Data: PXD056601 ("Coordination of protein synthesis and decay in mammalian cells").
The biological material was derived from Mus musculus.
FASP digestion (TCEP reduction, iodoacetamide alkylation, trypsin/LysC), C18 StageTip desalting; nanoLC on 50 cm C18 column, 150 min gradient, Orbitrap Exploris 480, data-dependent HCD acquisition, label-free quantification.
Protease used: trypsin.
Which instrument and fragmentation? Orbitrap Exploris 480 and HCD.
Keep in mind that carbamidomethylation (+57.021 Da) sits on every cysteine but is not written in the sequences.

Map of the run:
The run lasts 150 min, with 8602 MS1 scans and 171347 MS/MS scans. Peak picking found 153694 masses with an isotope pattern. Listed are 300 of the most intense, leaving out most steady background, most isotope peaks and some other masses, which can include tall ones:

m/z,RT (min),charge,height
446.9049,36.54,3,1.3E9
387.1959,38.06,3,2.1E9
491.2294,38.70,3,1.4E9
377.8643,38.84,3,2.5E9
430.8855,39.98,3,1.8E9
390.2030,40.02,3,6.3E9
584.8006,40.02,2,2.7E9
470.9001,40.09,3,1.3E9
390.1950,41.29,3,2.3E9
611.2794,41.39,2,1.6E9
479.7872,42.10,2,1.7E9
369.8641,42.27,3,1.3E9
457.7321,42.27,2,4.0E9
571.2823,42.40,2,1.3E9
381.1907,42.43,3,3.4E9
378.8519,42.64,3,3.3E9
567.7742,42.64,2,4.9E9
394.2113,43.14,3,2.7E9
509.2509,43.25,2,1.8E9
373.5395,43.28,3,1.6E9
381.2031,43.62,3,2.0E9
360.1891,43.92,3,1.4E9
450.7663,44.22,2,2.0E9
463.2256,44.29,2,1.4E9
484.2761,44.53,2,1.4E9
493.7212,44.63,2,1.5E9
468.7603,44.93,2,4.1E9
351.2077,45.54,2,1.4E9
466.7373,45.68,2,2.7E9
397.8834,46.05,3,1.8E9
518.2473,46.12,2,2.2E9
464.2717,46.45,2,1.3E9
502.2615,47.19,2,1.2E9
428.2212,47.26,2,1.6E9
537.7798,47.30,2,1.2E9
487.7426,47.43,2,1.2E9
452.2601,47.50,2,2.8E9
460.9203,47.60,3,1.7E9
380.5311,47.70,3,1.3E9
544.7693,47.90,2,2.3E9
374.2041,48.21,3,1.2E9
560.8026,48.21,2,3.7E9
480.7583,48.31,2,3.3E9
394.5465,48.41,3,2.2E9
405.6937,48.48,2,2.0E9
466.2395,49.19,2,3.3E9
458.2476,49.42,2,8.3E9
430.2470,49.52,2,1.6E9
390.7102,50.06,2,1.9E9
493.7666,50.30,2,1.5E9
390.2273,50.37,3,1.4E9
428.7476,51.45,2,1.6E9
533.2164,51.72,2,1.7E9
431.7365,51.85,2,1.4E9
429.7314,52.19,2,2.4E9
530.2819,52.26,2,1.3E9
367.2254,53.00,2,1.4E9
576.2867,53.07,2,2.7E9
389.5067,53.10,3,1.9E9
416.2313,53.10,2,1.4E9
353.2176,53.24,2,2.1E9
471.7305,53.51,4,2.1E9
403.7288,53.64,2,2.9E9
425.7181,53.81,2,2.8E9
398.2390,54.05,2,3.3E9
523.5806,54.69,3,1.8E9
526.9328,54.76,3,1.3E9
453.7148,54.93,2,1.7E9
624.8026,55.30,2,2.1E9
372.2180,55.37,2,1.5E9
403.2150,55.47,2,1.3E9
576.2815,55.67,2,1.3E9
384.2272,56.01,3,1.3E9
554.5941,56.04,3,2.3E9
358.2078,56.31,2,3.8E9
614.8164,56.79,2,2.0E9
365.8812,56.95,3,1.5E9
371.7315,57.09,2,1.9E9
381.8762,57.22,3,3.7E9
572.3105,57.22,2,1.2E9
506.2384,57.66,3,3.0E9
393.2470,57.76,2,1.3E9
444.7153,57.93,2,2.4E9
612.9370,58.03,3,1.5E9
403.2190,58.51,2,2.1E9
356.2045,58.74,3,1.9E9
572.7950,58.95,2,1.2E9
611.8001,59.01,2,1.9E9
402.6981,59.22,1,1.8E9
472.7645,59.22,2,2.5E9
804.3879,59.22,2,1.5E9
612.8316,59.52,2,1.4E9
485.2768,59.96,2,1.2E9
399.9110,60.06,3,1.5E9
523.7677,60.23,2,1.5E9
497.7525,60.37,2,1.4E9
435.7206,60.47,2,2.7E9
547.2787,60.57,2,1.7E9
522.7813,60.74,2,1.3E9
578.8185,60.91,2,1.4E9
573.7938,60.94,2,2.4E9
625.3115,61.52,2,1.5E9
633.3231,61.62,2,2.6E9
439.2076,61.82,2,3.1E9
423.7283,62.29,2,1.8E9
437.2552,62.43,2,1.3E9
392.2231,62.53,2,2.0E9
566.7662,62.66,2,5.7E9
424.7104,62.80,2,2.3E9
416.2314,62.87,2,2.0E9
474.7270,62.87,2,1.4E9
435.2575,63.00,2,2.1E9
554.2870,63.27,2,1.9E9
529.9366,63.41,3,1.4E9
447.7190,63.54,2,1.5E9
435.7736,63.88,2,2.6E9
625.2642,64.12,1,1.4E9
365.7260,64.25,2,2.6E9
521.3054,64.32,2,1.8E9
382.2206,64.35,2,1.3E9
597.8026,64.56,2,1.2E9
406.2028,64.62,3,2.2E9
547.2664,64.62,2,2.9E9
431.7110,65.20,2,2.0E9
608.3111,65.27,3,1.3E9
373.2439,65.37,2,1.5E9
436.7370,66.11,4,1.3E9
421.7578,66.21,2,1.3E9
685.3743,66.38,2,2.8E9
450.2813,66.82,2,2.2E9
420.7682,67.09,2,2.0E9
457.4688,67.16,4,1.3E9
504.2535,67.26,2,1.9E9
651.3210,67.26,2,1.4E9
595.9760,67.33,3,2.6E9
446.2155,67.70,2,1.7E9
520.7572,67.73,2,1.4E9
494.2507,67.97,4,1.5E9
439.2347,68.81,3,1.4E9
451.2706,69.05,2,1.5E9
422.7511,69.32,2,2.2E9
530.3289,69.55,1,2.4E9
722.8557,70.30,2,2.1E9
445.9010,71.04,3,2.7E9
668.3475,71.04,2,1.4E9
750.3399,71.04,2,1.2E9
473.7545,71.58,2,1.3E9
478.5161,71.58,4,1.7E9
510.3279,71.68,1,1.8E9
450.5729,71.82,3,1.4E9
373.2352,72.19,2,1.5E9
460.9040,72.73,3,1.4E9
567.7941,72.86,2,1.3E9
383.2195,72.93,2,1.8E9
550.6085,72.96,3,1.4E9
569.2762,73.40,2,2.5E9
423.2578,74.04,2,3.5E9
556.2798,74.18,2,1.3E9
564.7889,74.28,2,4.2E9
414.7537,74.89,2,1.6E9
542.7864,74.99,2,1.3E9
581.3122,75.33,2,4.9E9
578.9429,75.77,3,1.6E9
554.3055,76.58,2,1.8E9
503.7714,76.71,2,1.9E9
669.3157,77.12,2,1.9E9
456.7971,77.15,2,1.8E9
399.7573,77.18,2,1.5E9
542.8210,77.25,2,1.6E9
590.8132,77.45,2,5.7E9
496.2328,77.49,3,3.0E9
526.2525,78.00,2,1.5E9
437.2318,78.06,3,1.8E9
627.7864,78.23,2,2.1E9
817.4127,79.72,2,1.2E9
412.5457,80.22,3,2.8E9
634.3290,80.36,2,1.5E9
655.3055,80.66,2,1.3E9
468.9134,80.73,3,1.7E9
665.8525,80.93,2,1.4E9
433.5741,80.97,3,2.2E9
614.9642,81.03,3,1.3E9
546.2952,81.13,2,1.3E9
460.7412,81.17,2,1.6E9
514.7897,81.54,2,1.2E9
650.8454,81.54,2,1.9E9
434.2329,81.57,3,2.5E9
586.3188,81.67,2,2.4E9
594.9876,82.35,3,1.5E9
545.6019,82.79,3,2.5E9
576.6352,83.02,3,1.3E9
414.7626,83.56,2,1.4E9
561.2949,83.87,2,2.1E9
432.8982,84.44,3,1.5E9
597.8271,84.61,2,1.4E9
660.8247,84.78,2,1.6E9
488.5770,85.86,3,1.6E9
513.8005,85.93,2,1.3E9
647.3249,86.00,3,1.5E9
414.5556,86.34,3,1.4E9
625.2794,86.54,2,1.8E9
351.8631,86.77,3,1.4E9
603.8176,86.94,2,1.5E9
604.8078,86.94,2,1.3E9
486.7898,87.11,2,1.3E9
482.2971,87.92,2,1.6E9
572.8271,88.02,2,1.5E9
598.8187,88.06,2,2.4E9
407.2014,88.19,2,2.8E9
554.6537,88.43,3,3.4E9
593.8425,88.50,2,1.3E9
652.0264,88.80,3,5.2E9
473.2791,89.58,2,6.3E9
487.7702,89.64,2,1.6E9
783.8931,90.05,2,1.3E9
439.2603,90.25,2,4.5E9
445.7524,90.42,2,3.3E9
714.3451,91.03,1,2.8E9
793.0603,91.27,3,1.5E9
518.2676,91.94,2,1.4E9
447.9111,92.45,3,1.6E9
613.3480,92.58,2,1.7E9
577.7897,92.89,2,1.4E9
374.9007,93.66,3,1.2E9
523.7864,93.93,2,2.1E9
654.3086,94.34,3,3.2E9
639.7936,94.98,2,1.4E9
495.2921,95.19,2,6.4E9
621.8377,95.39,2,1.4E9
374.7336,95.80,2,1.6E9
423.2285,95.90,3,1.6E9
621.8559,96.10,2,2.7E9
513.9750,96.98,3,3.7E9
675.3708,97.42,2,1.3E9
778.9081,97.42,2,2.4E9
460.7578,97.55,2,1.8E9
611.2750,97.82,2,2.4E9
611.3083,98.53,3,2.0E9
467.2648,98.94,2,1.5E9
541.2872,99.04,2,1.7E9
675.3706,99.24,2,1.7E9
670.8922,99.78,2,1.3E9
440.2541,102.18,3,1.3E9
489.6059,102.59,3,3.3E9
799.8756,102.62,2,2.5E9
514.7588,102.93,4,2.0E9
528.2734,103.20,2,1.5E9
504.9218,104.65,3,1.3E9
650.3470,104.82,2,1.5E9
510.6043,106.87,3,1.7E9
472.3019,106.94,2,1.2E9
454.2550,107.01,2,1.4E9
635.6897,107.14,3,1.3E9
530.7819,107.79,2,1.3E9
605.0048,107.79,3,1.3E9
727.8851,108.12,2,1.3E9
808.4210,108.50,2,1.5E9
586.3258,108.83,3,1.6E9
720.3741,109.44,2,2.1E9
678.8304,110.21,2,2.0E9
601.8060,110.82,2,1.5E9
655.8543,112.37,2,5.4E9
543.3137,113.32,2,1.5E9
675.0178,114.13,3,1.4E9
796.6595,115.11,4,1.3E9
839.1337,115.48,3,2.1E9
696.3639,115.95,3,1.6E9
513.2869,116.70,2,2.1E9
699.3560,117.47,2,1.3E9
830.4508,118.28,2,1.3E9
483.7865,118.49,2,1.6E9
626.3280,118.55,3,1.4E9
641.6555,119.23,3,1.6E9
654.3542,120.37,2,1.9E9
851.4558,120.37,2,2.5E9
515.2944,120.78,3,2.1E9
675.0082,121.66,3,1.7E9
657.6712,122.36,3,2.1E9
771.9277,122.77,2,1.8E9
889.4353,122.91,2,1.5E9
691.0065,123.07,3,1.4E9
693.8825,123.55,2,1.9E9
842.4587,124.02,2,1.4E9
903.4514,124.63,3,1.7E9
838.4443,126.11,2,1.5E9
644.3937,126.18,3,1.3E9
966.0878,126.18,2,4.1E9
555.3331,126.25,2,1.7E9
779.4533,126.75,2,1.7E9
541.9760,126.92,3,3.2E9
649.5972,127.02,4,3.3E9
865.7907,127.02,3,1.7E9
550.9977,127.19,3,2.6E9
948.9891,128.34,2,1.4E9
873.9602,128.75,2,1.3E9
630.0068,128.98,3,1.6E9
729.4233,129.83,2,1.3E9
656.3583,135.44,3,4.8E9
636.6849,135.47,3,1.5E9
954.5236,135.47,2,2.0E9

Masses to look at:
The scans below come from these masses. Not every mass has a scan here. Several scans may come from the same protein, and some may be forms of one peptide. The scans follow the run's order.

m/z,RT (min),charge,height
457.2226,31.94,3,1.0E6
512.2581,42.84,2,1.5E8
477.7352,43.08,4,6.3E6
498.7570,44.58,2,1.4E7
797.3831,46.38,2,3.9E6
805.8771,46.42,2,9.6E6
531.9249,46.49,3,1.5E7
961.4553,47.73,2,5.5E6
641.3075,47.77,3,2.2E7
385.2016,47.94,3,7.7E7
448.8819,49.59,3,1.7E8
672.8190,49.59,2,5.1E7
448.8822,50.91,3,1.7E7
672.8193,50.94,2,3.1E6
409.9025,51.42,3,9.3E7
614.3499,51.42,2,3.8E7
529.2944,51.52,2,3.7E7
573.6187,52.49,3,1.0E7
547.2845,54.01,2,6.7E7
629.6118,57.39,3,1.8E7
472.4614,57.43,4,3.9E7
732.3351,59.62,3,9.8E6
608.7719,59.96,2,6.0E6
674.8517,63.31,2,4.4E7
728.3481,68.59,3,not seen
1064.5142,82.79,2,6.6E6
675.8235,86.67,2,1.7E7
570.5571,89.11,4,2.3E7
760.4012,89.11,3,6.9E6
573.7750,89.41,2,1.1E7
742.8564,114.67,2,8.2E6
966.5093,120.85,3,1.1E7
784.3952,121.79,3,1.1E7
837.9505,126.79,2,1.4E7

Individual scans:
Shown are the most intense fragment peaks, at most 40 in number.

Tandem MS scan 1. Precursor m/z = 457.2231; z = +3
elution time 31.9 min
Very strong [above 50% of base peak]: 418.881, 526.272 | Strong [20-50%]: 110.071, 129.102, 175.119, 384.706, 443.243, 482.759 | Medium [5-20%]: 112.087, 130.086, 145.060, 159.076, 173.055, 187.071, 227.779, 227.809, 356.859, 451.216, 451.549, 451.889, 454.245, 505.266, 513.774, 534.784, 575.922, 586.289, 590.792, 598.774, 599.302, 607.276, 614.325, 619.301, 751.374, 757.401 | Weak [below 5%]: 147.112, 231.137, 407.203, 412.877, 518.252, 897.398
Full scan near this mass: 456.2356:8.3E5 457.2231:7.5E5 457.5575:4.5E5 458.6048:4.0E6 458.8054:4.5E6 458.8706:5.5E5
Ranked matches:
  DGESGRPGRPGER | high, 90%
From: Collagen alpha-1(III) chain (Col3a1, P08121)
Identified fragments:
112.087 → imm R-NH3
145.060 → a2
173.055 → b2
175.119 → y1
356.859 → y10+++
384.706 → y7++
418.881 → y12+++
451.216 → prec-H2O+++
451.549 → prec-NH3+++
454.245 → y8-NH3++
482.759 → y9-NH3++
526.272 → y10-NH3++
534.784 → y10++
590.792 → y11-NH3++
599.302 → y11++
619.301 → y12-NH3++
751.374 → y7-NH3

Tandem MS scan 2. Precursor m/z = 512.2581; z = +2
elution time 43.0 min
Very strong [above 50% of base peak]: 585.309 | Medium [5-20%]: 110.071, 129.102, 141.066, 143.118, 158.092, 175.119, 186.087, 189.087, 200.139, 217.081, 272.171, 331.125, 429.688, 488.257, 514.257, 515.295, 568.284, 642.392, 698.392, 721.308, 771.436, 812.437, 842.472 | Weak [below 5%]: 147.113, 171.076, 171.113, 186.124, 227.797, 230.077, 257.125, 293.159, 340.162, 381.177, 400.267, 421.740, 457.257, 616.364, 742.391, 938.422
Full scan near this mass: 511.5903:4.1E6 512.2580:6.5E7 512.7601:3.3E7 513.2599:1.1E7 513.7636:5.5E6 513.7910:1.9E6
Ranked matches: no reliable match

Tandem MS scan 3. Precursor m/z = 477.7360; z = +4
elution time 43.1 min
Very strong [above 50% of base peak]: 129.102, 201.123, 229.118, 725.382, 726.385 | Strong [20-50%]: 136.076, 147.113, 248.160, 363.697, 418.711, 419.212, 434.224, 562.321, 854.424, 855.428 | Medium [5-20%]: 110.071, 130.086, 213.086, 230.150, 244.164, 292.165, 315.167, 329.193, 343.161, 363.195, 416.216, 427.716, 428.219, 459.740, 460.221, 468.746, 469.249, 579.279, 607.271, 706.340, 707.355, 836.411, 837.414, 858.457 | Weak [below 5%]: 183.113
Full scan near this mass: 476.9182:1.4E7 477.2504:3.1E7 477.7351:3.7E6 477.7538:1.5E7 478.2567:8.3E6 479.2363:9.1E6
Ranked matches:
  GEKGEPGGAGADGVPGKDGPR | low, 60%
From: Collagen alpha-1(III) chain (Col3a1, P08121), if the peptide is right
Identified fragments:
315.167 → b3
329.193 → y3
363.697 → y7++
726.385 → y7

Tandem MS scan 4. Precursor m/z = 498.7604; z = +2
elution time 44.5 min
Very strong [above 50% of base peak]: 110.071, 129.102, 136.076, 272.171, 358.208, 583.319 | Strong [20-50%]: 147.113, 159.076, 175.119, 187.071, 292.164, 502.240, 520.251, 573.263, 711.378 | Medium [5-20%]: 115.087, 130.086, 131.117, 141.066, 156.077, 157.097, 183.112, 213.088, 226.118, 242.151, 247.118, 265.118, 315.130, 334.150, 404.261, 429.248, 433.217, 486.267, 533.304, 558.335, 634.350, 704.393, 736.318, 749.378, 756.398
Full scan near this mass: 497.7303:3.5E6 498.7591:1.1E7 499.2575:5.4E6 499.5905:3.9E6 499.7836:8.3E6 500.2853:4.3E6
Ranked matches:
  GEVGAPGAPGGK | very high, 99%
From: Collagen alpha-1(III) chain (Col3a1, P08121)
Identified fragments:
129.102 → y1-H2O
130.086 → y1-NH3
147.113 → y1
159.076 → a2
187.071 → b2
226.118 → internal-GAP
292.164 → y7++
358.208 → y4
429.248 → y5
486.267 → y6
583.319 → y7
711.378 → y9

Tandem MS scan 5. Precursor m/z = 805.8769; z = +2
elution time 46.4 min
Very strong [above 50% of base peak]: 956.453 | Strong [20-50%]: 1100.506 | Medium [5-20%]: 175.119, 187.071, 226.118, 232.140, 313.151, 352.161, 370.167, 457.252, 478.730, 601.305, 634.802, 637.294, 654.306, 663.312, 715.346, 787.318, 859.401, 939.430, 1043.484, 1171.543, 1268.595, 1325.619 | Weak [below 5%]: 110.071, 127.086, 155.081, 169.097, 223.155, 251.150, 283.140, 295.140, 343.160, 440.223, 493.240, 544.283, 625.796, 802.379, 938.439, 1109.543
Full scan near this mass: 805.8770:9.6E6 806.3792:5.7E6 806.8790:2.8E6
Ranked matches:
  GEVGPAGSPGSNGSPGQR | very high, 99%
From: Collagen alpha-1(III) chain (Col3a1, P08121)
Identified fragments:
127.086 → internal-GP-CO
155.081 → internal-GP
169.097 → internal-PA
175.119 → y1
187.071 → b2
226.118 → internal-GPA
283.140 → internal-PGQ
313.151 → internal-PAGS
343.160 → b4
440.223 → y4-NH3
457.252 → y4
478.730 → y10++
493.240 → b6-H2O
544.283 → y5
601.305 → y6
625.796 → y14-H2O++
634.802 → y14++
637.294 → b8-H2O
654.306 → y15-H2O++
663.312 → y15++
715.346 → y7
802.379 → y8
859.401 → y9
938.439 → y10-H2O
939.430 → y10-NH3
956.453 → y10
1043.484 → y11
1100.506 → y12
1171.543 → y13
1268.595 → y14
1325.619 → y15

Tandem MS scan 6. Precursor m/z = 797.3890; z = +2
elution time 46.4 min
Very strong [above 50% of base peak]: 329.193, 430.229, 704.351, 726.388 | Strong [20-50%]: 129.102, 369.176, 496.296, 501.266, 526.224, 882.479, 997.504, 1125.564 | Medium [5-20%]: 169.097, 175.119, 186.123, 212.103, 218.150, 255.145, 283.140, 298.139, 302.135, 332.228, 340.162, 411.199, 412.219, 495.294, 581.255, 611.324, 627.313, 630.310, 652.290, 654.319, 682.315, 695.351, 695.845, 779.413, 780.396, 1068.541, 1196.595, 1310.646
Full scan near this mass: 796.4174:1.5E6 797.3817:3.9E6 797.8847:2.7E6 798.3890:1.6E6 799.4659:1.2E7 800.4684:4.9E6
Ranked matches:
  GEPGGAGADGVPGKDGPR | high, 90%
From: Collagen alpha-1(III) chain (Col3a1, P08121)
Identified fragments:
175.119 → y1
186.123 → internal-GK
212.103 → internal-PGG
255.145 → y2-NH3
283.140 → internal-PGGA
329.193 → y3
340.162 → internal-PGGAG
369.176 → internal-DGVP
411.199 → internal-PGGAGA
526.224 → b7
611.324 → y6-H2O
627.313 → y14++
695.351 → y16-H2O++
695.845 → y16-NH3++
704.351 → y16++
726.388 → y7
882.479 → y9
997.504 → y10
1068.541 → y11
1125.564 → y12
1196.595 → y13
1310.646 → y15

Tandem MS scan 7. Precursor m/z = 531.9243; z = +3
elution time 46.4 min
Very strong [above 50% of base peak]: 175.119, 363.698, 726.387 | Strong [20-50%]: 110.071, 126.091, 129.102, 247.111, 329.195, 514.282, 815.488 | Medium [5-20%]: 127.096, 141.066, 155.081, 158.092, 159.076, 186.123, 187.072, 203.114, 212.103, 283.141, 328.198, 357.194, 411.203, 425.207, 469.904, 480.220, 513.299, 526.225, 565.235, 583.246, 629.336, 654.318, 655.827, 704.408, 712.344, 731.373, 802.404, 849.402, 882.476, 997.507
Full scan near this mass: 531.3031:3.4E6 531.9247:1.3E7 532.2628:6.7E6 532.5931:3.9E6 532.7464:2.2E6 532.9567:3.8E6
The same neutral mass as scan 6, in a different charge state and at about the same time. Recurring here: scan 6's b7, y1, y3, y7, y9 and y10.
Ranked matches:
  GEPGGAGADGVPGKDGPR | very high, 99%
From: Collagen alpha-1(III) chain (Col3a1, P08121)
Identified fragments:
155.081 → internal-PG
158.092 → y1-NH3
159.076 → a2
175.119 → y1
186.123 → internal-GK
187.072 → b2
212.103 → internal-PGG
283.141 → internal-PGGA
329.195 → y3
363.698 → y7++
469.904 → y16+++
526.225 → b7
629.336 → y6
655.827 → y15++
726.387 → y7
882.476 → y9
997.507 → y10

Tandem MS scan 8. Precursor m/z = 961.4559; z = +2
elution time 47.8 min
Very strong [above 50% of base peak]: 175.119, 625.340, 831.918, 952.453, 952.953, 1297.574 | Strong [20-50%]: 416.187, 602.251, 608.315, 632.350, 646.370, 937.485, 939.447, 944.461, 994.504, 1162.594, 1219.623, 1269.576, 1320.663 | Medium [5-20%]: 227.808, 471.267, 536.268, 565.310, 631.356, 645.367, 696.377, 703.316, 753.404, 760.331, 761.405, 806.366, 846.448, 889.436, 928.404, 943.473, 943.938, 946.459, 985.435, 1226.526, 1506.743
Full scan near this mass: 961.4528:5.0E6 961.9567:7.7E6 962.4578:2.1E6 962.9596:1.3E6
Ranked matches:
  SGDRGETGPAGPSGAPGPAGAR | very high, 99%
From: Collagen alpha-1(III) chain (Col3a1, P08121)
Identified fragments:
175.119 → y1
416.187 → b4
471.267 → y5
602.251 → b6
608.315 → y7-NH3
625.340 → y7
696.377 → y8
753.404 → y9
831.918 → y19++
889.436 → y20++
928.404 → b10
937.485 → y11
952.453 → prec-H2O++
952.953 → prec-NH3++
985.435 → b11
994.504 → y12
1162.594 → y14
1219.623 → y15
1226.526 → b14
1269.576 → a15
1297.574 → b15
1320.663 → y16

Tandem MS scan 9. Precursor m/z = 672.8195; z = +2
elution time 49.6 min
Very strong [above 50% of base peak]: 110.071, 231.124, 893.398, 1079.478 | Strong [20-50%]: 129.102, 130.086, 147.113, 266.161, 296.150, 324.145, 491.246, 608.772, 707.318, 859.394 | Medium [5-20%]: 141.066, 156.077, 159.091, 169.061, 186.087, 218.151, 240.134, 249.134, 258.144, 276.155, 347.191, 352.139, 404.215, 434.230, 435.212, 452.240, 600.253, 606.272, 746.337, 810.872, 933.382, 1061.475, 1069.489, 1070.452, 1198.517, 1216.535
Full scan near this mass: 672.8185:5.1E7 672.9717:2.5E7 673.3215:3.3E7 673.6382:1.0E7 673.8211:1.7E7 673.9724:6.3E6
Ranked matches:
  KHWWTDSGAEK | very high, 99%
From: Collagen alpha-1(III) chain (Col3a1, P08121)
Identified fragments:
110.071 → imm H
129.102 → y1-H2O
130.086 → y1-NH3
147.113 → y1
159.091 → imm W
249.134 → b2-NH3
258.144 → y2-H2O
266.161 → b2
276.155 → y2
296.150 → internal-HW-CO
324.145 → internal-HW
347.191 → y3
404.215 → y4
434.230 → b3-H2O
435.212 → b3-NH3
452.240 → b3
491.246 → y5
600.253 → y10-NH3++
606.272 → y6
608.772 → y10++
707.318 → y7
893.398 → y8
1061.475 → y9-H2O
1069.489 → b9
1079.478 → y9
1198.517 → b10
1216.535 → y10

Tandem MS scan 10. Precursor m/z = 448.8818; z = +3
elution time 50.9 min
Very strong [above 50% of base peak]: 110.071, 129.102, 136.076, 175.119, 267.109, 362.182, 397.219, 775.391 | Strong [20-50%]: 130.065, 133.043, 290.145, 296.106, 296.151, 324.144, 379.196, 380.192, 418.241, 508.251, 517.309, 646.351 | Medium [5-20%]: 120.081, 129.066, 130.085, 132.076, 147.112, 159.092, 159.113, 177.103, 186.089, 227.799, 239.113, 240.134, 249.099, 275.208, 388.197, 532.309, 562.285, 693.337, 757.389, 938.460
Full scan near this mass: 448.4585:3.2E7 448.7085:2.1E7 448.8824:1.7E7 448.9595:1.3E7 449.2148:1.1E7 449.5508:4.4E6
Ranked matches:
  HWWTDSGAEKK | high, 90%
From: Collagen alpha-1(III) chain (Col3a1, P08121)
Identified fragments:
110.071 → imm H
129.102 → y1-H2O
130.085 → y1-NH3
147.112 → y1
159.092 → imm W
275.208 → y2
296.151 → a2
324.144 → b2
532.309 → y5
Likely co-fragmented peptide: HELQANCYEEVKDR (4+), giving y1 175.119, b2 267.109, y2 290.145, b3 380.192, y3 418.241, b4 508.251, y4 517.309, y5 646.351, y6 775.391, y7 938.460

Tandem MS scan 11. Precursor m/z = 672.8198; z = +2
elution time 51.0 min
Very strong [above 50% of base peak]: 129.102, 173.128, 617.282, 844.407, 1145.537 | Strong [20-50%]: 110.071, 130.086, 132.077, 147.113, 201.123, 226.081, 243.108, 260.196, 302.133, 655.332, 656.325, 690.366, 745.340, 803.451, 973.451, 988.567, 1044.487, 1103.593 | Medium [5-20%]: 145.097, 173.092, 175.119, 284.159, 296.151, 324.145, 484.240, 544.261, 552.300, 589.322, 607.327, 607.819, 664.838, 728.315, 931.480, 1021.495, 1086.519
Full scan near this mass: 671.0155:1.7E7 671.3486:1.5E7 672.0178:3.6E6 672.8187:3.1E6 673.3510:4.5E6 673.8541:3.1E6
Ranked matches:
  HWWTDSGAEKK | low, 60%
From: Collagen alpha-1(III) chain (Col3a1, P08121), if the peptide is right
Identified fragments:
110.071 → imm H
129.102 → y1-H2O
130.086 → y1-NH3
147.113 → y1
296.151 → a2
324.145 → b2
1021.495 → y9
Likely co-fragmented peptide: TVTAEVQPQCGR (2+), giving y1 175.119, b2 201.123, y5 617.282, y6 745.340, y7 844.407, y8 973.451, y9 1044.487, y10 1145.537

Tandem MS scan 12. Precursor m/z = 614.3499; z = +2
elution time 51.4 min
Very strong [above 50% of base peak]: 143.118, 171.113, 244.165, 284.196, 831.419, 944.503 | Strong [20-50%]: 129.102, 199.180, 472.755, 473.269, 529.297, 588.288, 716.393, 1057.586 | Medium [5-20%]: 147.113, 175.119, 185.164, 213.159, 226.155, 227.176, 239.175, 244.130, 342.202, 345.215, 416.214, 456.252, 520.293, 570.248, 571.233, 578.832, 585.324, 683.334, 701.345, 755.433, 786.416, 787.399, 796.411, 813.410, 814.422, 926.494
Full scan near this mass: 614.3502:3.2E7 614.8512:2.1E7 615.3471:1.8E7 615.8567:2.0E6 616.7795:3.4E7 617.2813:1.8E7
Ranked matches:
  AVLIDKDQTPK | very high, 99%
From: 3-hydroxyisobutyryl-CoA hydrolase, mitochondrial (Hibch, Q8QZS1)
Identified fragments:
129.102 → y1-H2O
143.118 → a2
147.113 → y1
171.113 → b2
185.164 → internal-VL-CO
199.180 → internal-LI-CO
213.159 → internal-VL
226.155 → y2-H2O
227.176 → internal-LI
244.130 → internal-DK
244.165 → y2
284.196 → b3
342.202 → internal-LID
345.215 → y3
416.214 → y7++
472.755 → y8++
473.269 → y4
520.293 → y9-H2O++
529.297 → y9++
578.832 → y10++
716.393 → y6
755.433 → b7
813.410 → y7-H2O
831.419 → y7
926.494 → y8-H2O
944.503 → y8
1057.586 → y9

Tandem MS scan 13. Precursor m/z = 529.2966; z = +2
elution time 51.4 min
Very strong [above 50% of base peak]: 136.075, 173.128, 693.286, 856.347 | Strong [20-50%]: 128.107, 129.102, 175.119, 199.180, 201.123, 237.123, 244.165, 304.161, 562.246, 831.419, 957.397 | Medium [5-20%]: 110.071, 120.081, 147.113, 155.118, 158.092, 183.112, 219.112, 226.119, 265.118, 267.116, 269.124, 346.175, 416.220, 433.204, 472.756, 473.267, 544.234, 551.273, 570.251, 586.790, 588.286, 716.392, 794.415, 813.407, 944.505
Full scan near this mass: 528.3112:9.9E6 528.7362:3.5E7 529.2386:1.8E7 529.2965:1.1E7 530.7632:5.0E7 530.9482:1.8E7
Relative to scan 12, this peptide measures about 170.11 Da lighter. The peaks in common include scan 12's y1, y2, y4, y6, y7, y8 and y8++.
Ranked matches:
  LIDKDQTPK | very high, 99%
From: 3-hydroxyisobutyryl-CoA hydrolase, mitochondrial (Hibch, Q8QZS1)
Identified fragments:
129.102 → y1-H2O
147.113 → y1
199.180 → a2
244.165 → y2
472.756 → y8++
473.267 → y4
716.392 → y6
813.407 → y7-H2O
831.419 → y7
944.505 → y8

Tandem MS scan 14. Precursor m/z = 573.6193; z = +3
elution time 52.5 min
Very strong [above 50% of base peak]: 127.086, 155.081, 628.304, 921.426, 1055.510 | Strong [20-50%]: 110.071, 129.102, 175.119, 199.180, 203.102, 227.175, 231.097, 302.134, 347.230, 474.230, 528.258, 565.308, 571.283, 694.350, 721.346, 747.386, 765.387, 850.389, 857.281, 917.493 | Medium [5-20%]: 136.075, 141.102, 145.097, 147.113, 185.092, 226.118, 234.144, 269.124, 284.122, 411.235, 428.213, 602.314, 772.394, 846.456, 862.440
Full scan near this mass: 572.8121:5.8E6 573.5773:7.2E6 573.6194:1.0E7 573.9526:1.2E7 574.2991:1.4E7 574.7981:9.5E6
Ranked matches:
  GPAGPNGIP(+15.99)GEKGPP(+15.99)GER | very low, 25%
From: Collagen alpha-1(III) chain (Col3a1, P08121), if the peptide is right
Identified fragments:
127.086 → a2
155.081 → b2
175.119 → y1
226.118 → b3
269.124 → internal-GPN
428.213 → internal-P(+15.99)GEK
474.230 → y4
528.258 → y10++
571.283 → y5
628.304 → y6
1055.510 → y10

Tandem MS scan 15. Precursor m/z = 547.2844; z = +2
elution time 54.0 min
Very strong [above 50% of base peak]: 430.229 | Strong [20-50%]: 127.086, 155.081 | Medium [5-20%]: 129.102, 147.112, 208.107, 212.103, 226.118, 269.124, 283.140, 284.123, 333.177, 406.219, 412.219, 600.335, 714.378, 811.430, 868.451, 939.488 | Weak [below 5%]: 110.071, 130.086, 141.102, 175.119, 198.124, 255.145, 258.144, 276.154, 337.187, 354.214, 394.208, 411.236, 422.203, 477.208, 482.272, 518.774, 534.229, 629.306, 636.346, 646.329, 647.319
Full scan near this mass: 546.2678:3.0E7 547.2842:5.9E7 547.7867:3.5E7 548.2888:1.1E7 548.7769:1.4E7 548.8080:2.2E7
Ranked matches:
  GPAGPNGIPGEK | very high, 99%
From: Collagen alpha-1(III) chain (Col3a1, P08121)
Identified fragments:
127.086 → a2
129.102 → y1-H2O
130.086 → y1-NH3
147.112 → y1
155.081 → b2
198.124 → a3
208.107 → b3-H2O
212.103 → internal-PN
226.118 → b3
255.145 → a4
258.144 → y2-H2O
269.124 → internal-GPN
276.154 → y2
283.140 → b4
284.123 → internal-PGE
333.177 → y3
406.219 → y8++
412.219 → y4-H2O
430.229 → y4
477.208 → b6-NH3
518.774 → y11++
534.229 → b7-NH3
600.335 → y6
646.329 → b8-H2O
647.319 → b8-NH3
714.378 → y7
811.430 → y8
868.451 → y9
939.488 → y10

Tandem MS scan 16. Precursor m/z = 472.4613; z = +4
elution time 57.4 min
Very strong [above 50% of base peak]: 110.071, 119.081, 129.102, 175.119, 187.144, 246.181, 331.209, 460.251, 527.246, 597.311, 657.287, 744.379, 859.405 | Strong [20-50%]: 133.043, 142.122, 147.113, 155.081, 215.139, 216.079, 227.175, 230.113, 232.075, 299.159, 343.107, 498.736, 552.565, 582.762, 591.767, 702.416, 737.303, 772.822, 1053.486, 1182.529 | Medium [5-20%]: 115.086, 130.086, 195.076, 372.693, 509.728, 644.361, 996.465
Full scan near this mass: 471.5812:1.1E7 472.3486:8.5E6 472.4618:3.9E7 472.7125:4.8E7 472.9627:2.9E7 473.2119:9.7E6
Ranked matches:
  ITQACMEGHDFHEGVR | very high, 99%
From: 3-hydroxyisobutyryl-CoA hydrolase, mitochondrial (Hibch, Q8QZS1)
Identified fragments:
110.071 → imm H
133.043 → imm C(cam)
175.119 → y1
187.144 → a2
215.139 → b2
230.113 → internal-TQ
232.075 → internal-AC
299.159 → y5++
331.209 → y3
372.693 → y6++
460.251 → y4
498.736 → y8++
527.246 → y9++
582.762 → y10-H2O++
591.767 → y10++
597.311 → y5
657.287 → y11++
737.303 → y12++
744.379 → y6
772.822 → y13++
859.405 → y7
996.465 → y8
1053.486 → y9
1182.529 → y10

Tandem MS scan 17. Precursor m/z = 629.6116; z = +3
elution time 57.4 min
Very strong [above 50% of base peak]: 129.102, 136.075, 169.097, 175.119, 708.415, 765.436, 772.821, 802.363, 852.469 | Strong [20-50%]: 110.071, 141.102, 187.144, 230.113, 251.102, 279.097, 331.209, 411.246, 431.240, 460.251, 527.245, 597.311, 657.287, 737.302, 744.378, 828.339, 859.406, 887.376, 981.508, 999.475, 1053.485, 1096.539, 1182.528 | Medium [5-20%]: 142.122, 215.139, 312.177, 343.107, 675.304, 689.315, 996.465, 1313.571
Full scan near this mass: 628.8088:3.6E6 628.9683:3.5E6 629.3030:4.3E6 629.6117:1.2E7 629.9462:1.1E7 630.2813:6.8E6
The same neutral mass as scan 16, in a different charge state and at about the same time. The peaks in common include scan 16's y7, y8, y9, y9++, y10, y11++, y12++ and y13++.
Ranked matches:
  ITQACMEGHDFHEGVR | very high, 99%
From: 3-hydroxyisobutyryl-CoA hydrolase, mitochondrial (Hibch, Q8QZS1)
Identified fragments:
110.071 → imm H
175.119 → y1
187.144 → a2
215.139 → b2
230.113 → internal-TQ
331.209 → y3
460.251 → y4
527.245 → y9++
597.311 → y5
657.287 → y11++
737.302 → y12++
744.378 → y6
772.821 → y13++
828.339 → y14-NH3++
859.406 → y7
887.376 → y15++
996.465 → y8
1053.485 → y9
1182.528 → y10
1313.571 → y11

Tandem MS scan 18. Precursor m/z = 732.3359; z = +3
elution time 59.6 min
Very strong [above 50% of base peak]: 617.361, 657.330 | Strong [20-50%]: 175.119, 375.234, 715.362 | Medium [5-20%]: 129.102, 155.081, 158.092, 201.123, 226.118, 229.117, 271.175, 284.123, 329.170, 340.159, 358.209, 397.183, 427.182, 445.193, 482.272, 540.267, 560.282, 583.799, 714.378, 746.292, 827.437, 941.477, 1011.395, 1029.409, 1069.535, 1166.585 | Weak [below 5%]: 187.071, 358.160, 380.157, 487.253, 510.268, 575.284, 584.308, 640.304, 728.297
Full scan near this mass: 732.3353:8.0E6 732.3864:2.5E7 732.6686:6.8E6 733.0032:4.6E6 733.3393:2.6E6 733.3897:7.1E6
Ranked matches:
  GEDGKDGSPGEPGANGLPGAAGER | high, 90%
From: Collagen alpha-1(III) chain (Col3a1, P08121)
Identified fragments:
155.081 → internal-PG
158.092 → y1-NH3
175.119 → y1
187.071 → b2
226.118 → internal-PGA
284.123 → internal-PGE
329.170 → y7++
340.159 → internal-PGAN
397.183 → internal-PGANG
510.268 → internal-PGANGL
560.282 → y6
575.284 → y13-NH3++
583.799 → y13++
640.304 → y7-NH3
657.330 → y7
746.292 → b8
827.437 → y9
941.477 → y10
1011.395 → b11-H2O
1029.409 → b11
1069.535 → y12
1166.585 → y13

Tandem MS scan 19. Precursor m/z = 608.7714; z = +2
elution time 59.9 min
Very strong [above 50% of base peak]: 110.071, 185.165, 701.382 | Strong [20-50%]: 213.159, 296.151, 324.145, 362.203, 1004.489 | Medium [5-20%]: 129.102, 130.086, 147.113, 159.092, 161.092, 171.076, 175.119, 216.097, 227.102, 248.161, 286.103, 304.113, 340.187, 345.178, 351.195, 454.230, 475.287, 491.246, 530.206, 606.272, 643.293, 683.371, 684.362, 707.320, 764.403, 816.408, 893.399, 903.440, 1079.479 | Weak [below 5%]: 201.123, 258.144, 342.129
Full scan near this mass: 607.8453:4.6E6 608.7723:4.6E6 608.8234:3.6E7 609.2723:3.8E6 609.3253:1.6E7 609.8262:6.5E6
Compared with scan 9, the neutral mass is about 128.10 Da lighter. The peaks in common include that scan's y1, y5, y6, y7, y8 and y9. Moved by the same mass: that scan's b3 to 324.145 (b2 here).
Ranked matches:
  HWWTDSGAEK | very high, 99%
From: Collagen alpha-1(III) chain (Col3a1, P08121)
Identified fragments:
110.071 → imm H
129.102 → y1-H2O
130.086 → y1-NH3
147.113 → y1
159.092 → imm W
216.097 → internal-SGA
258.144 → y2-H2O
286.103 → internal-TDS-H2O
296.151 → a2
304.113 → internal-TDS
324.145 → b2
491.246 → y5
606.272 → y6
707.320 → y7
893.399 → y8
1079.479 → y9
Likely co-fragmented peptide: LVTSDPEINTK (2+), giving b2 213.159, y2 248.161, y3 362.203, y4 475.287, y6 701.382, y7 816.408, y8 903.440, y9 1004.489

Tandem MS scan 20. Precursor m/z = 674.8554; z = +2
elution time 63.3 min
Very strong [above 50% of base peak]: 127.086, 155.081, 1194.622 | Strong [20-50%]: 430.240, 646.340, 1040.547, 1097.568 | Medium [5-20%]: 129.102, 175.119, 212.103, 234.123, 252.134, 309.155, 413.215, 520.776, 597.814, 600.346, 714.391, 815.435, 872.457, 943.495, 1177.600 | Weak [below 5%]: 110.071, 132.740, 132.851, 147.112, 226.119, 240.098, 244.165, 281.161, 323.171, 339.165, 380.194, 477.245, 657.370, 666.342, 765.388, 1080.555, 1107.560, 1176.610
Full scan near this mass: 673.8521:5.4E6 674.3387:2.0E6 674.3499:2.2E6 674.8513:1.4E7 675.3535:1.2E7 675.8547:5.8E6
Ranked matches:
  GPPGPAGTNGIPGTR | high, 90%
From: Collagen alpha-1(III) chain (Col3a1, P08121)
Identified fragments:
127.086 → a2
155.081 → b2
175.119 → y1
226.119 → internal-GPA
234.123 → b3-H2O
252.134 → b3
281.161 → a4
309.155 → b4
323.171 → internal-PGPA
380.194 → internal-PGPAG
413.215 → y4-NH3
430.240 → y4
477.245 → b6
520.776 → y11++
597.814 → y13++
600.346 → y6
646.340 → y14++
666.342 → prec-NH3++
714.391 → y7
815.435 → y8
872.457 → y9
943.495 → y10
1040.547 → y11
1097.568 → y12
1176.610 → y13-H2O
1177.600 → y13-NH3
1194.622 → y13

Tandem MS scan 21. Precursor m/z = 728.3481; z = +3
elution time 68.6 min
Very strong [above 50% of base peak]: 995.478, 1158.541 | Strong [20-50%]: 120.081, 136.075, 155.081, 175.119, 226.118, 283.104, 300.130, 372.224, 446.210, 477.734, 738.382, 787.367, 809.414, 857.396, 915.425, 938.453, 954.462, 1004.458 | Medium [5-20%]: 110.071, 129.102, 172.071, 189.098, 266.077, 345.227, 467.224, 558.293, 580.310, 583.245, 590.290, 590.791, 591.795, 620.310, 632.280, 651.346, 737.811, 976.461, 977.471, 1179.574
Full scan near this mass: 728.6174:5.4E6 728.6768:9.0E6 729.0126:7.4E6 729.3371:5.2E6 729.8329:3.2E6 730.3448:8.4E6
Ranked matches:
  GEHGPPGPAGFPGAPGQNGEPGAK | high, 90%
From: Collagen alpha-1(III) chain (Col3a1, P08121)
Identified fragments:
110.071 → imm H
120.081 → imm F
129.102 → y1-H2O
226.118 → internal-GPA
372.224 → y4
477.734 → y10++
558.293 → y6
583.245 → internal-PGQNGE
590.290 → y13++
590.791 → y13++ 13C
632.280 → b7
857.396 → b10
954.462 → y10
976.461 → a11
977.471 → a11 13C
1004.458 → b11
1158.541 → b13
1179.574 → y13
Likely co-fragmented peptide: NGQYGEASALYER (2+), giving b2 172.071, y1 175.119, b3 300.130, y3 467.224, y4 580.310, y5 651.346, y6 738.382, y7 809.414, y8 938.453, y9 995.478

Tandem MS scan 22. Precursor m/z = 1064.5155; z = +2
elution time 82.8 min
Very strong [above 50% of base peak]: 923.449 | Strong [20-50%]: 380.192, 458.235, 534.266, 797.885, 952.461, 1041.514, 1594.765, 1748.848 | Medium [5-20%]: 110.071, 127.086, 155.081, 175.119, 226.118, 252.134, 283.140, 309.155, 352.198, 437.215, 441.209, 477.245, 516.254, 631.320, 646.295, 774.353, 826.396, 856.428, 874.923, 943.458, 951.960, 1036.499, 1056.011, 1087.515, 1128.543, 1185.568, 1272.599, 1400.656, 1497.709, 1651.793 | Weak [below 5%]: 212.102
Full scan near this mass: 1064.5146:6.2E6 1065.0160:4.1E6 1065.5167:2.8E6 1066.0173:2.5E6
Ranked matches:
  GPAGPPGPPGASGSPGLQGMPGER | very high, 99%
From: Collagen alpha-1(III) chain (Col3a1, P08121)
Identified fragments:
127.086 → a2
155.081 → b2
175.119 → y1
226.118 → b3
252.134 → internal-GPP
283.140 → b4
309.155 → internal-GPPG
352.198 → a5
380.192 → b5
441.209 → y4-NH3
458.235 → y4
477.245 → b6
516.254 → b7-H2O
534.266 → b7
631.320 → b8
646.295 → y6
774.353 → y7
797.885 → y17++
826.396 → y18++
856.428 → b11
874.923 → y19++
923.449 → y20++
943.458 → b12
951.960 → y21++
952.461 → y21++ 13C
1041.514 → y10
1056.011 → prec-NH3++
1087.515 → b14
1128.543 → y11
1185.568 → y12
1272.599 → y13
1400.656 → y15
1497.709 → y16
1594.765 → y17
1651.793 → y18
1748.848 → y19

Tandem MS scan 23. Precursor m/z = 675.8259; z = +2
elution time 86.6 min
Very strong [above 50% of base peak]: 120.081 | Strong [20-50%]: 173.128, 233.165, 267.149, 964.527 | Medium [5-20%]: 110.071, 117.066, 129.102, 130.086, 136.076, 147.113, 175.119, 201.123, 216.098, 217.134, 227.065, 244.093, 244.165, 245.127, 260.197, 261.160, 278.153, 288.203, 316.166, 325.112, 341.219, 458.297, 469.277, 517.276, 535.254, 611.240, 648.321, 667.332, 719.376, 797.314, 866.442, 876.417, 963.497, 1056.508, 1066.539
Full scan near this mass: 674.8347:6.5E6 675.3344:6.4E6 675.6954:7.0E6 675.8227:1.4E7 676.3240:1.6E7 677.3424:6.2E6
Ranked matches:
  QDGSPFAIEQMK | high, 90%
From: 3-hydroxyisobutyryl-CoA hydrolase, mitochondrial (Hibch, Q8QZS1)
Identified fragments:
120.081 → imm F
129.102 → y1-H2O
130.086 → y1-NH3
147.113 → y1
216.098 → a2
227.065 → b2-NH3
244.093 → b2
278.153 → y2
316.166 → internal-PFA
535.254 → y4
719.376 → y6
866.442 → y7
963.497 → y8

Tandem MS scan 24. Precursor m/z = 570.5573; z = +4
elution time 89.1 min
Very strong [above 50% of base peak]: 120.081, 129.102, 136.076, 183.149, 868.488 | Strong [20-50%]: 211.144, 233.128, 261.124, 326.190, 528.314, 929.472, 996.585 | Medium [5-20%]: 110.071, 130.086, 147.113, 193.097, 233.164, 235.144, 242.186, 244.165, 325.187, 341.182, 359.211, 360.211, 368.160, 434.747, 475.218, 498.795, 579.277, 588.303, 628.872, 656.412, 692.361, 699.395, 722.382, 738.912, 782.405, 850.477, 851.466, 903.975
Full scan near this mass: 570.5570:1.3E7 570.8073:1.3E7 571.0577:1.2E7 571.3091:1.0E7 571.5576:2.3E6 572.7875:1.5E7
Ranked matches:
  IPYVDSQGYFIKPDKPNGIK | very high, 99%
From: UDP-N-acetylhexosamine pyrophosphorylase (Uap1, Q91YN5)
Identified fragments:
120.081 → imm F
129.102 → y1-H2O
130.086 → y1-NH3
136.076 → imm Y
147.113 → y1
183.149 → a2
211.144 → b2
233.128 → internal-PY-CO
242.186 → y2-H2O
261.124 → internal-PY
341.182 → internal-KPD
368.160 → internal-GYF
434.747 → y8++
475.218 → internal-PYVD
498.795 → y9++
528.314 → y5
588.303 → b5
628.872 → y11++
656.412 → y6
738.912 → y13++
850.477 → y8-H2O
851.466 → y8-NH3
868.488 → y8
903.975 → y16++
996.585 → y9

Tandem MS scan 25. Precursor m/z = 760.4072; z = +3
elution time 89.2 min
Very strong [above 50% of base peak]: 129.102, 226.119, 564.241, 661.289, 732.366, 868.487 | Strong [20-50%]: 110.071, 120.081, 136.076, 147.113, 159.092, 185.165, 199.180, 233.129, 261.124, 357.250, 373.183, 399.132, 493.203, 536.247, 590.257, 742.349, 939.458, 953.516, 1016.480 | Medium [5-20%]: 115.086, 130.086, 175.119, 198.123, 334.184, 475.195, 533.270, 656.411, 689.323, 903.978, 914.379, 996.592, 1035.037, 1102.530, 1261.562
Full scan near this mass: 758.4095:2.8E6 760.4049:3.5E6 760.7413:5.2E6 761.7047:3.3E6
The same neutral mass as scan 24, at another charge and at about the same time. Shared peaks include that scan's y1, y6, y8, y9 and y16++.
Ranked matches:
  IPYVDSQGYFIKPDKPNGIK | high, 90%
From: UDP-N-acetylhexosamine pyrophosphorylase (Uap1, Q91YN5)
Identified fragments:
120.081 → imm F
129.102 → y1-H2O
130.086 → y1-NH3
136.076 → imm Y
147.113 → y1
656.411 → y6
868.487 → y8
903.978 → y16++
953.516 → y17++
996.592 → y9
1035.037 → y18++

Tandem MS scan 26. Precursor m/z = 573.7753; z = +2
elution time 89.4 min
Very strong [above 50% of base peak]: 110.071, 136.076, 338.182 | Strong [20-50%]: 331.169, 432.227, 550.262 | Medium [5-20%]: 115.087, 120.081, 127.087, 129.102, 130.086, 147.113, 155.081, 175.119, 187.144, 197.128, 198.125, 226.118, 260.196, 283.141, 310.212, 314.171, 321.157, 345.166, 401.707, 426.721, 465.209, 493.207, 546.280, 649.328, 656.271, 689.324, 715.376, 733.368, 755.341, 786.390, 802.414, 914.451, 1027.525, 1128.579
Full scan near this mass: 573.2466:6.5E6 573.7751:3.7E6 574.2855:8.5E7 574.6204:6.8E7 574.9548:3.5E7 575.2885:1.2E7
Ranked matches:
  GPAGMPGFPGMK | very high, 99%
From: Collagen alpha-1(III) chain (Col3a1, P08121)
Identified fragments:
120.081 → imm F
127.087 → a2
129.102 → y1-H2O
130.086 → y1-NH3
147.113 → y1
155.081 → b2
198.125 → a3
226.118 → b3
283.141 → b4
432.227 → y4
733.368 → y7
Likely co-fragmented peptide: YGPQFTLQHVPDYR (3+), giving y1 175.119, y2 338.182, y4 550.262, y5 649.328, y6 786.390, y7 914.451, y8 1027.525, y9 1128.579

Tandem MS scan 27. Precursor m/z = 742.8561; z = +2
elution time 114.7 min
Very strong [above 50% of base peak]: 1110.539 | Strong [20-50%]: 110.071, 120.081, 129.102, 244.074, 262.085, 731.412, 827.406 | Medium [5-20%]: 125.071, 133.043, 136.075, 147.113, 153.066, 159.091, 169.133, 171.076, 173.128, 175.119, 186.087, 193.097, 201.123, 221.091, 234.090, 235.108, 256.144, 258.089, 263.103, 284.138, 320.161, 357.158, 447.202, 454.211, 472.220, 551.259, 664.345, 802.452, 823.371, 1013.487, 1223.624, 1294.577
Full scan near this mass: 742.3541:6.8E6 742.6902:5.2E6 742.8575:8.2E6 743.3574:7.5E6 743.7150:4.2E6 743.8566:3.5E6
Ranked matches:
  CTIPWYIMTSGR | very high, 99%
From: UDP-N-acetylhexosamine pyrophosphorylase (Uap1, Q91YN5)
Identified fragments:
133.043 → a1
136.075 → imm Y
159.091 → imm W
175.119 → y1
234.090 → a2
244.074 → b2-H2O
256.144 → internal-PW-CO
262.085 → b2
284.138 → internal-PW
357.158 → b3-H2O
447.202 → internal-PWY
454.211 → b4-H2O
472.220 → b4
551.259 → y5
664.345 → y6
827.406 → y7
1013.487 → y8
1110.539 → y9
1223.624 → y10

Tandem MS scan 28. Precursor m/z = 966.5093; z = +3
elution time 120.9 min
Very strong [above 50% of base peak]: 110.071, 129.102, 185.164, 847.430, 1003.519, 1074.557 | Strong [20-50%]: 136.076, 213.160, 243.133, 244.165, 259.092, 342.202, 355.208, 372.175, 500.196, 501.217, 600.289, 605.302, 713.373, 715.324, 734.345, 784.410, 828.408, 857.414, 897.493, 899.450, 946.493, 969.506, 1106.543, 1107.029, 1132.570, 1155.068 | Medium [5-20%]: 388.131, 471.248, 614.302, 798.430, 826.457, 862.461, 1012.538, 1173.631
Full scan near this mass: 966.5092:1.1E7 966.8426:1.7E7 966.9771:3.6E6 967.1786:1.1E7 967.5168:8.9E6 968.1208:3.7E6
Ranked matches:
  VLEEELLALKSPSAEDVAGVLESYHAK | very high, 99%
From: 3-hydroxyisobutyryl-CoA hydrolase, mitochondrial (Hibch, Q8QZS1)
Identified fragments:
110.071 → imm H
129.102 → y1-H2O
136.076 → imm Y
185.164 → a2
213.160 → b2
243.133 → internal-LE
259.092 → internal-EE
342.202 → b3
355.208 → y3
372.175 → internal-LEE
471.248 → b4
500.196 → internal-PSAED
501.217 → internal-LEEE
600.289 → b5
605.302 → y5
713.373 → b6
734.345 → y6
826.457 → b7
828.408 → y16-NH3++
847.430 → y7
897.493 → b8
946.493 → y8
1003.519 → y9
1074.557 → y10
1173.631 → y11

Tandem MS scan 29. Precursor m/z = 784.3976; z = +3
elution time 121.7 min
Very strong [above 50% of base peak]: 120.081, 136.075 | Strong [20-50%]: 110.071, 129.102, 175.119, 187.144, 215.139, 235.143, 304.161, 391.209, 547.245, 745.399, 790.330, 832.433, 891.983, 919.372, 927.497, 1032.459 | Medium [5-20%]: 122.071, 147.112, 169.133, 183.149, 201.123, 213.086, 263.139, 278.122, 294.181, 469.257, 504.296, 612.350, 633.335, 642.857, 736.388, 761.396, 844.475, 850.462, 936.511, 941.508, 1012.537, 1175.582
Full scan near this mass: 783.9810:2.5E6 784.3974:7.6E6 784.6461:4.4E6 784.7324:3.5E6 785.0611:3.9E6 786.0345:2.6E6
Ranked matches:
  VYAFLHIPVQSASDSVLMDMK | moderate, 65%
  KHNRPSNGNGTGLKM(+15.99)TSSGHVR | very low, 5%
More than one sequence is compatible with the scan.
From: Threonylcarbamoyladenosine tRNA methylthiotransferase (Cdkal1, Q91WE6), if the peptide is right
Identified fragments, assuming the first:
110.071 → imm H
120.081 → imm F
129.102 → y1-H2O
136.075 → imm Y
147.112 → y1
235.143 → a2
263.139 → b2
469.257 → internal-AFLH
736.388 → y6
844.475 → b7
941.508 → b8

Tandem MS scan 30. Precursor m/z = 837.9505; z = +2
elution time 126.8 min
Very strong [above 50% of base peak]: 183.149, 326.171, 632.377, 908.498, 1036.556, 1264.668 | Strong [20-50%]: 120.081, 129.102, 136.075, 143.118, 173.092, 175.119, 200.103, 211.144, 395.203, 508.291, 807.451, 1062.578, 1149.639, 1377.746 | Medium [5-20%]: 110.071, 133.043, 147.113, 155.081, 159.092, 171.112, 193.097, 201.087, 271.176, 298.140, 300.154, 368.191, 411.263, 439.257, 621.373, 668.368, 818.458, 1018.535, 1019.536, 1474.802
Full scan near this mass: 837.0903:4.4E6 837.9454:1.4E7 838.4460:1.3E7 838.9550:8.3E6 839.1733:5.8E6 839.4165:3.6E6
Ranked matches:
  AEPIDIQTWILGYR | high, 90%
From: Acyl-CoA:lysophosphatidylglycerol acyltransferase 1 (Lpgat1, Q91YX5)
Identified fragments:
136.075 → imm Y
143.118 → internal-LG-CO
159.092 → imm W
171.112 → internal-LG
173.092 → a2
175.119 → y1
183.149 → internal-PI-CO
201.087 → b2
211.144 → internal-PI
298.140 → b3
326.171 → internal-PID
395.203 → y3
439.257 → internal-PIDI
508.291 → y4
621.373 → y5
807.451 → y6
908.498 → y7
1019.536 → y8-NH3
1036.556 → y8
1149.639 → y9
1264.668 → y10
1377.746 → y11
1474.802 → y12

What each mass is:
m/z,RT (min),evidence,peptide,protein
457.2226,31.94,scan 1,DGESGRPGRPGER,Col3a1
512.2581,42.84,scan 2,unlabelled,-
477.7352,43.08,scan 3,GEKGEPGGAGADGVPGKDGPR (uncertain),"Col3a1, if the peptide is right"
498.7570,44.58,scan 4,GEVGAPGAPGGK,Col3a1
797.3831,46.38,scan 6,GEPGGAGADGVPGKDGPR,Col3a1
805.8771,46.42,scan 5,GEVGPAGSPGSNGSPGQR,Col3a1
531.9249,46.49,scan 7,GEPGGAGADGVPGKDGPR,Col3a1
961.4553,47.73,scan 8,SGDRGETGPAGPSGAPGPAGAR,Col3a1
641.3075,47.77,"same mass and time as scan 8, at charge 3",SGDRGETGPAGPSGAPGPAGAR,Col3a1
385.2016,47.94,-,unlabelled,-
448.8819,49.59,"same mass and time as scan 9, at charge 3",KHWWTDSGAEK,Col3a1
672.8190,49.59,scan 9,KHWWTDSGAEK,Col3a1
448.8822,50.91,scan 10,HWWTDSGAEKK,Col3a1
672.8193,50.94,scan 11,HWWTDSGAEKK (uncertain),"Col3a1, if the peptide is right"
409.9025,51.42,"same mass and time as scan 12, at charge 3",AVLIDKDQTPK,Hibch
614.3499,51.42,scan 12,AVLIDKDQTPK,Hibch
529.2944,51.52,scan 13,LIDKDQTPK,Hibch
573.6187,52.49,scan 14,GPAGPNGIP(+15.99)GEKGPP(+15.99)GER (only a guess),"Col3a1, if the peptide is right"
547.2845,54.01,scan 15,GPAGPNGIPGEK,Col3a1
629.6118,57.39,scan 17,ITQACMEGHDFHEGVR,Hibch
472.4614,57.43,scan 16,ITQACMEGHDFHEGVR,Hibch
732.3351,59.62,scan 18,GEDGKDGSPGEPGANGLPGAAGER,Col3a1
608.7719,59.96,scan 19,HWWTDSGAEK,Col3a1
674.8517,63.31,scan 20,GPPGPAGTNGIPGTR,Col3a1
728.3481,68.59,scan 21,GEHGPPGPAGFPGAPGQNGEPGAK,Col3a1
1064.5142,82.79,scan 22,GPAGPPGPPGASGSPGLQGMPGER,Col3a1
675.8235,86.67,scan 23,QDGSPFAIEQMK,Hibch
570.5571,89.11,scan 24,IPYVDSQGYFIKPDKPNGIK,Uap1
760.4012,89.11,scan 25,IPYVDSQGYFIKPDKPNGIK,Uap1
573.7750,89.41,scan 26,GPAGMPGFPGMK,Col3a1
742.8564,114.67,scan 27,CTIPWYIMTSGR,Uap1
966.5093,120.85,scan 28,VLEEELLALKSPSAEDVAGVLESYHAK,Hibch
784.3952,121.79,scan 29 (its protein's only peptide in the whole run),VYAFLHIPVQSASDSVLMDMK (uncertain),"Cdkal1, if the peptide is right (rests on one peptide)"
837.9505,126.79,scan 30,AEPIDIQTWILGYR,Lpgat1

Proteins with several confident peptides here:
- Scans 1, 4, 5, 6, 7, 8, 9, 10, 15, 18, 19, 20, 21, 22 and 26: 14 peptides of Collagen alpha-1(III) chain (Col3a1, P08121). These scans cover residues 229-241, 251-262, 350-367, 413-427, 461-484, 491-502, 662-673, 707-730, 743-760, 800-823, 1060-1081 and 1311-1322 of its 1464 residues. Scans 3, 11 and 14 may belong here too.
- Scans 12, 13, 16, 17, 23 and 28: 5 peptides of 3-hydroxyisobutyryl-CoA hydrolase, mitochondrial (Hibch, Q8QZS1). These scans cover residues 223-249, 285-296 and 331-357 of its 385 residues.
- Scans 24, 25 and 27: 2 peptides of UDP-N-acetylhexosamine pyrophosphorylase (Uap1, Q91YN5). These scans cover residues 158-169 and 358-377 of its 522 residues.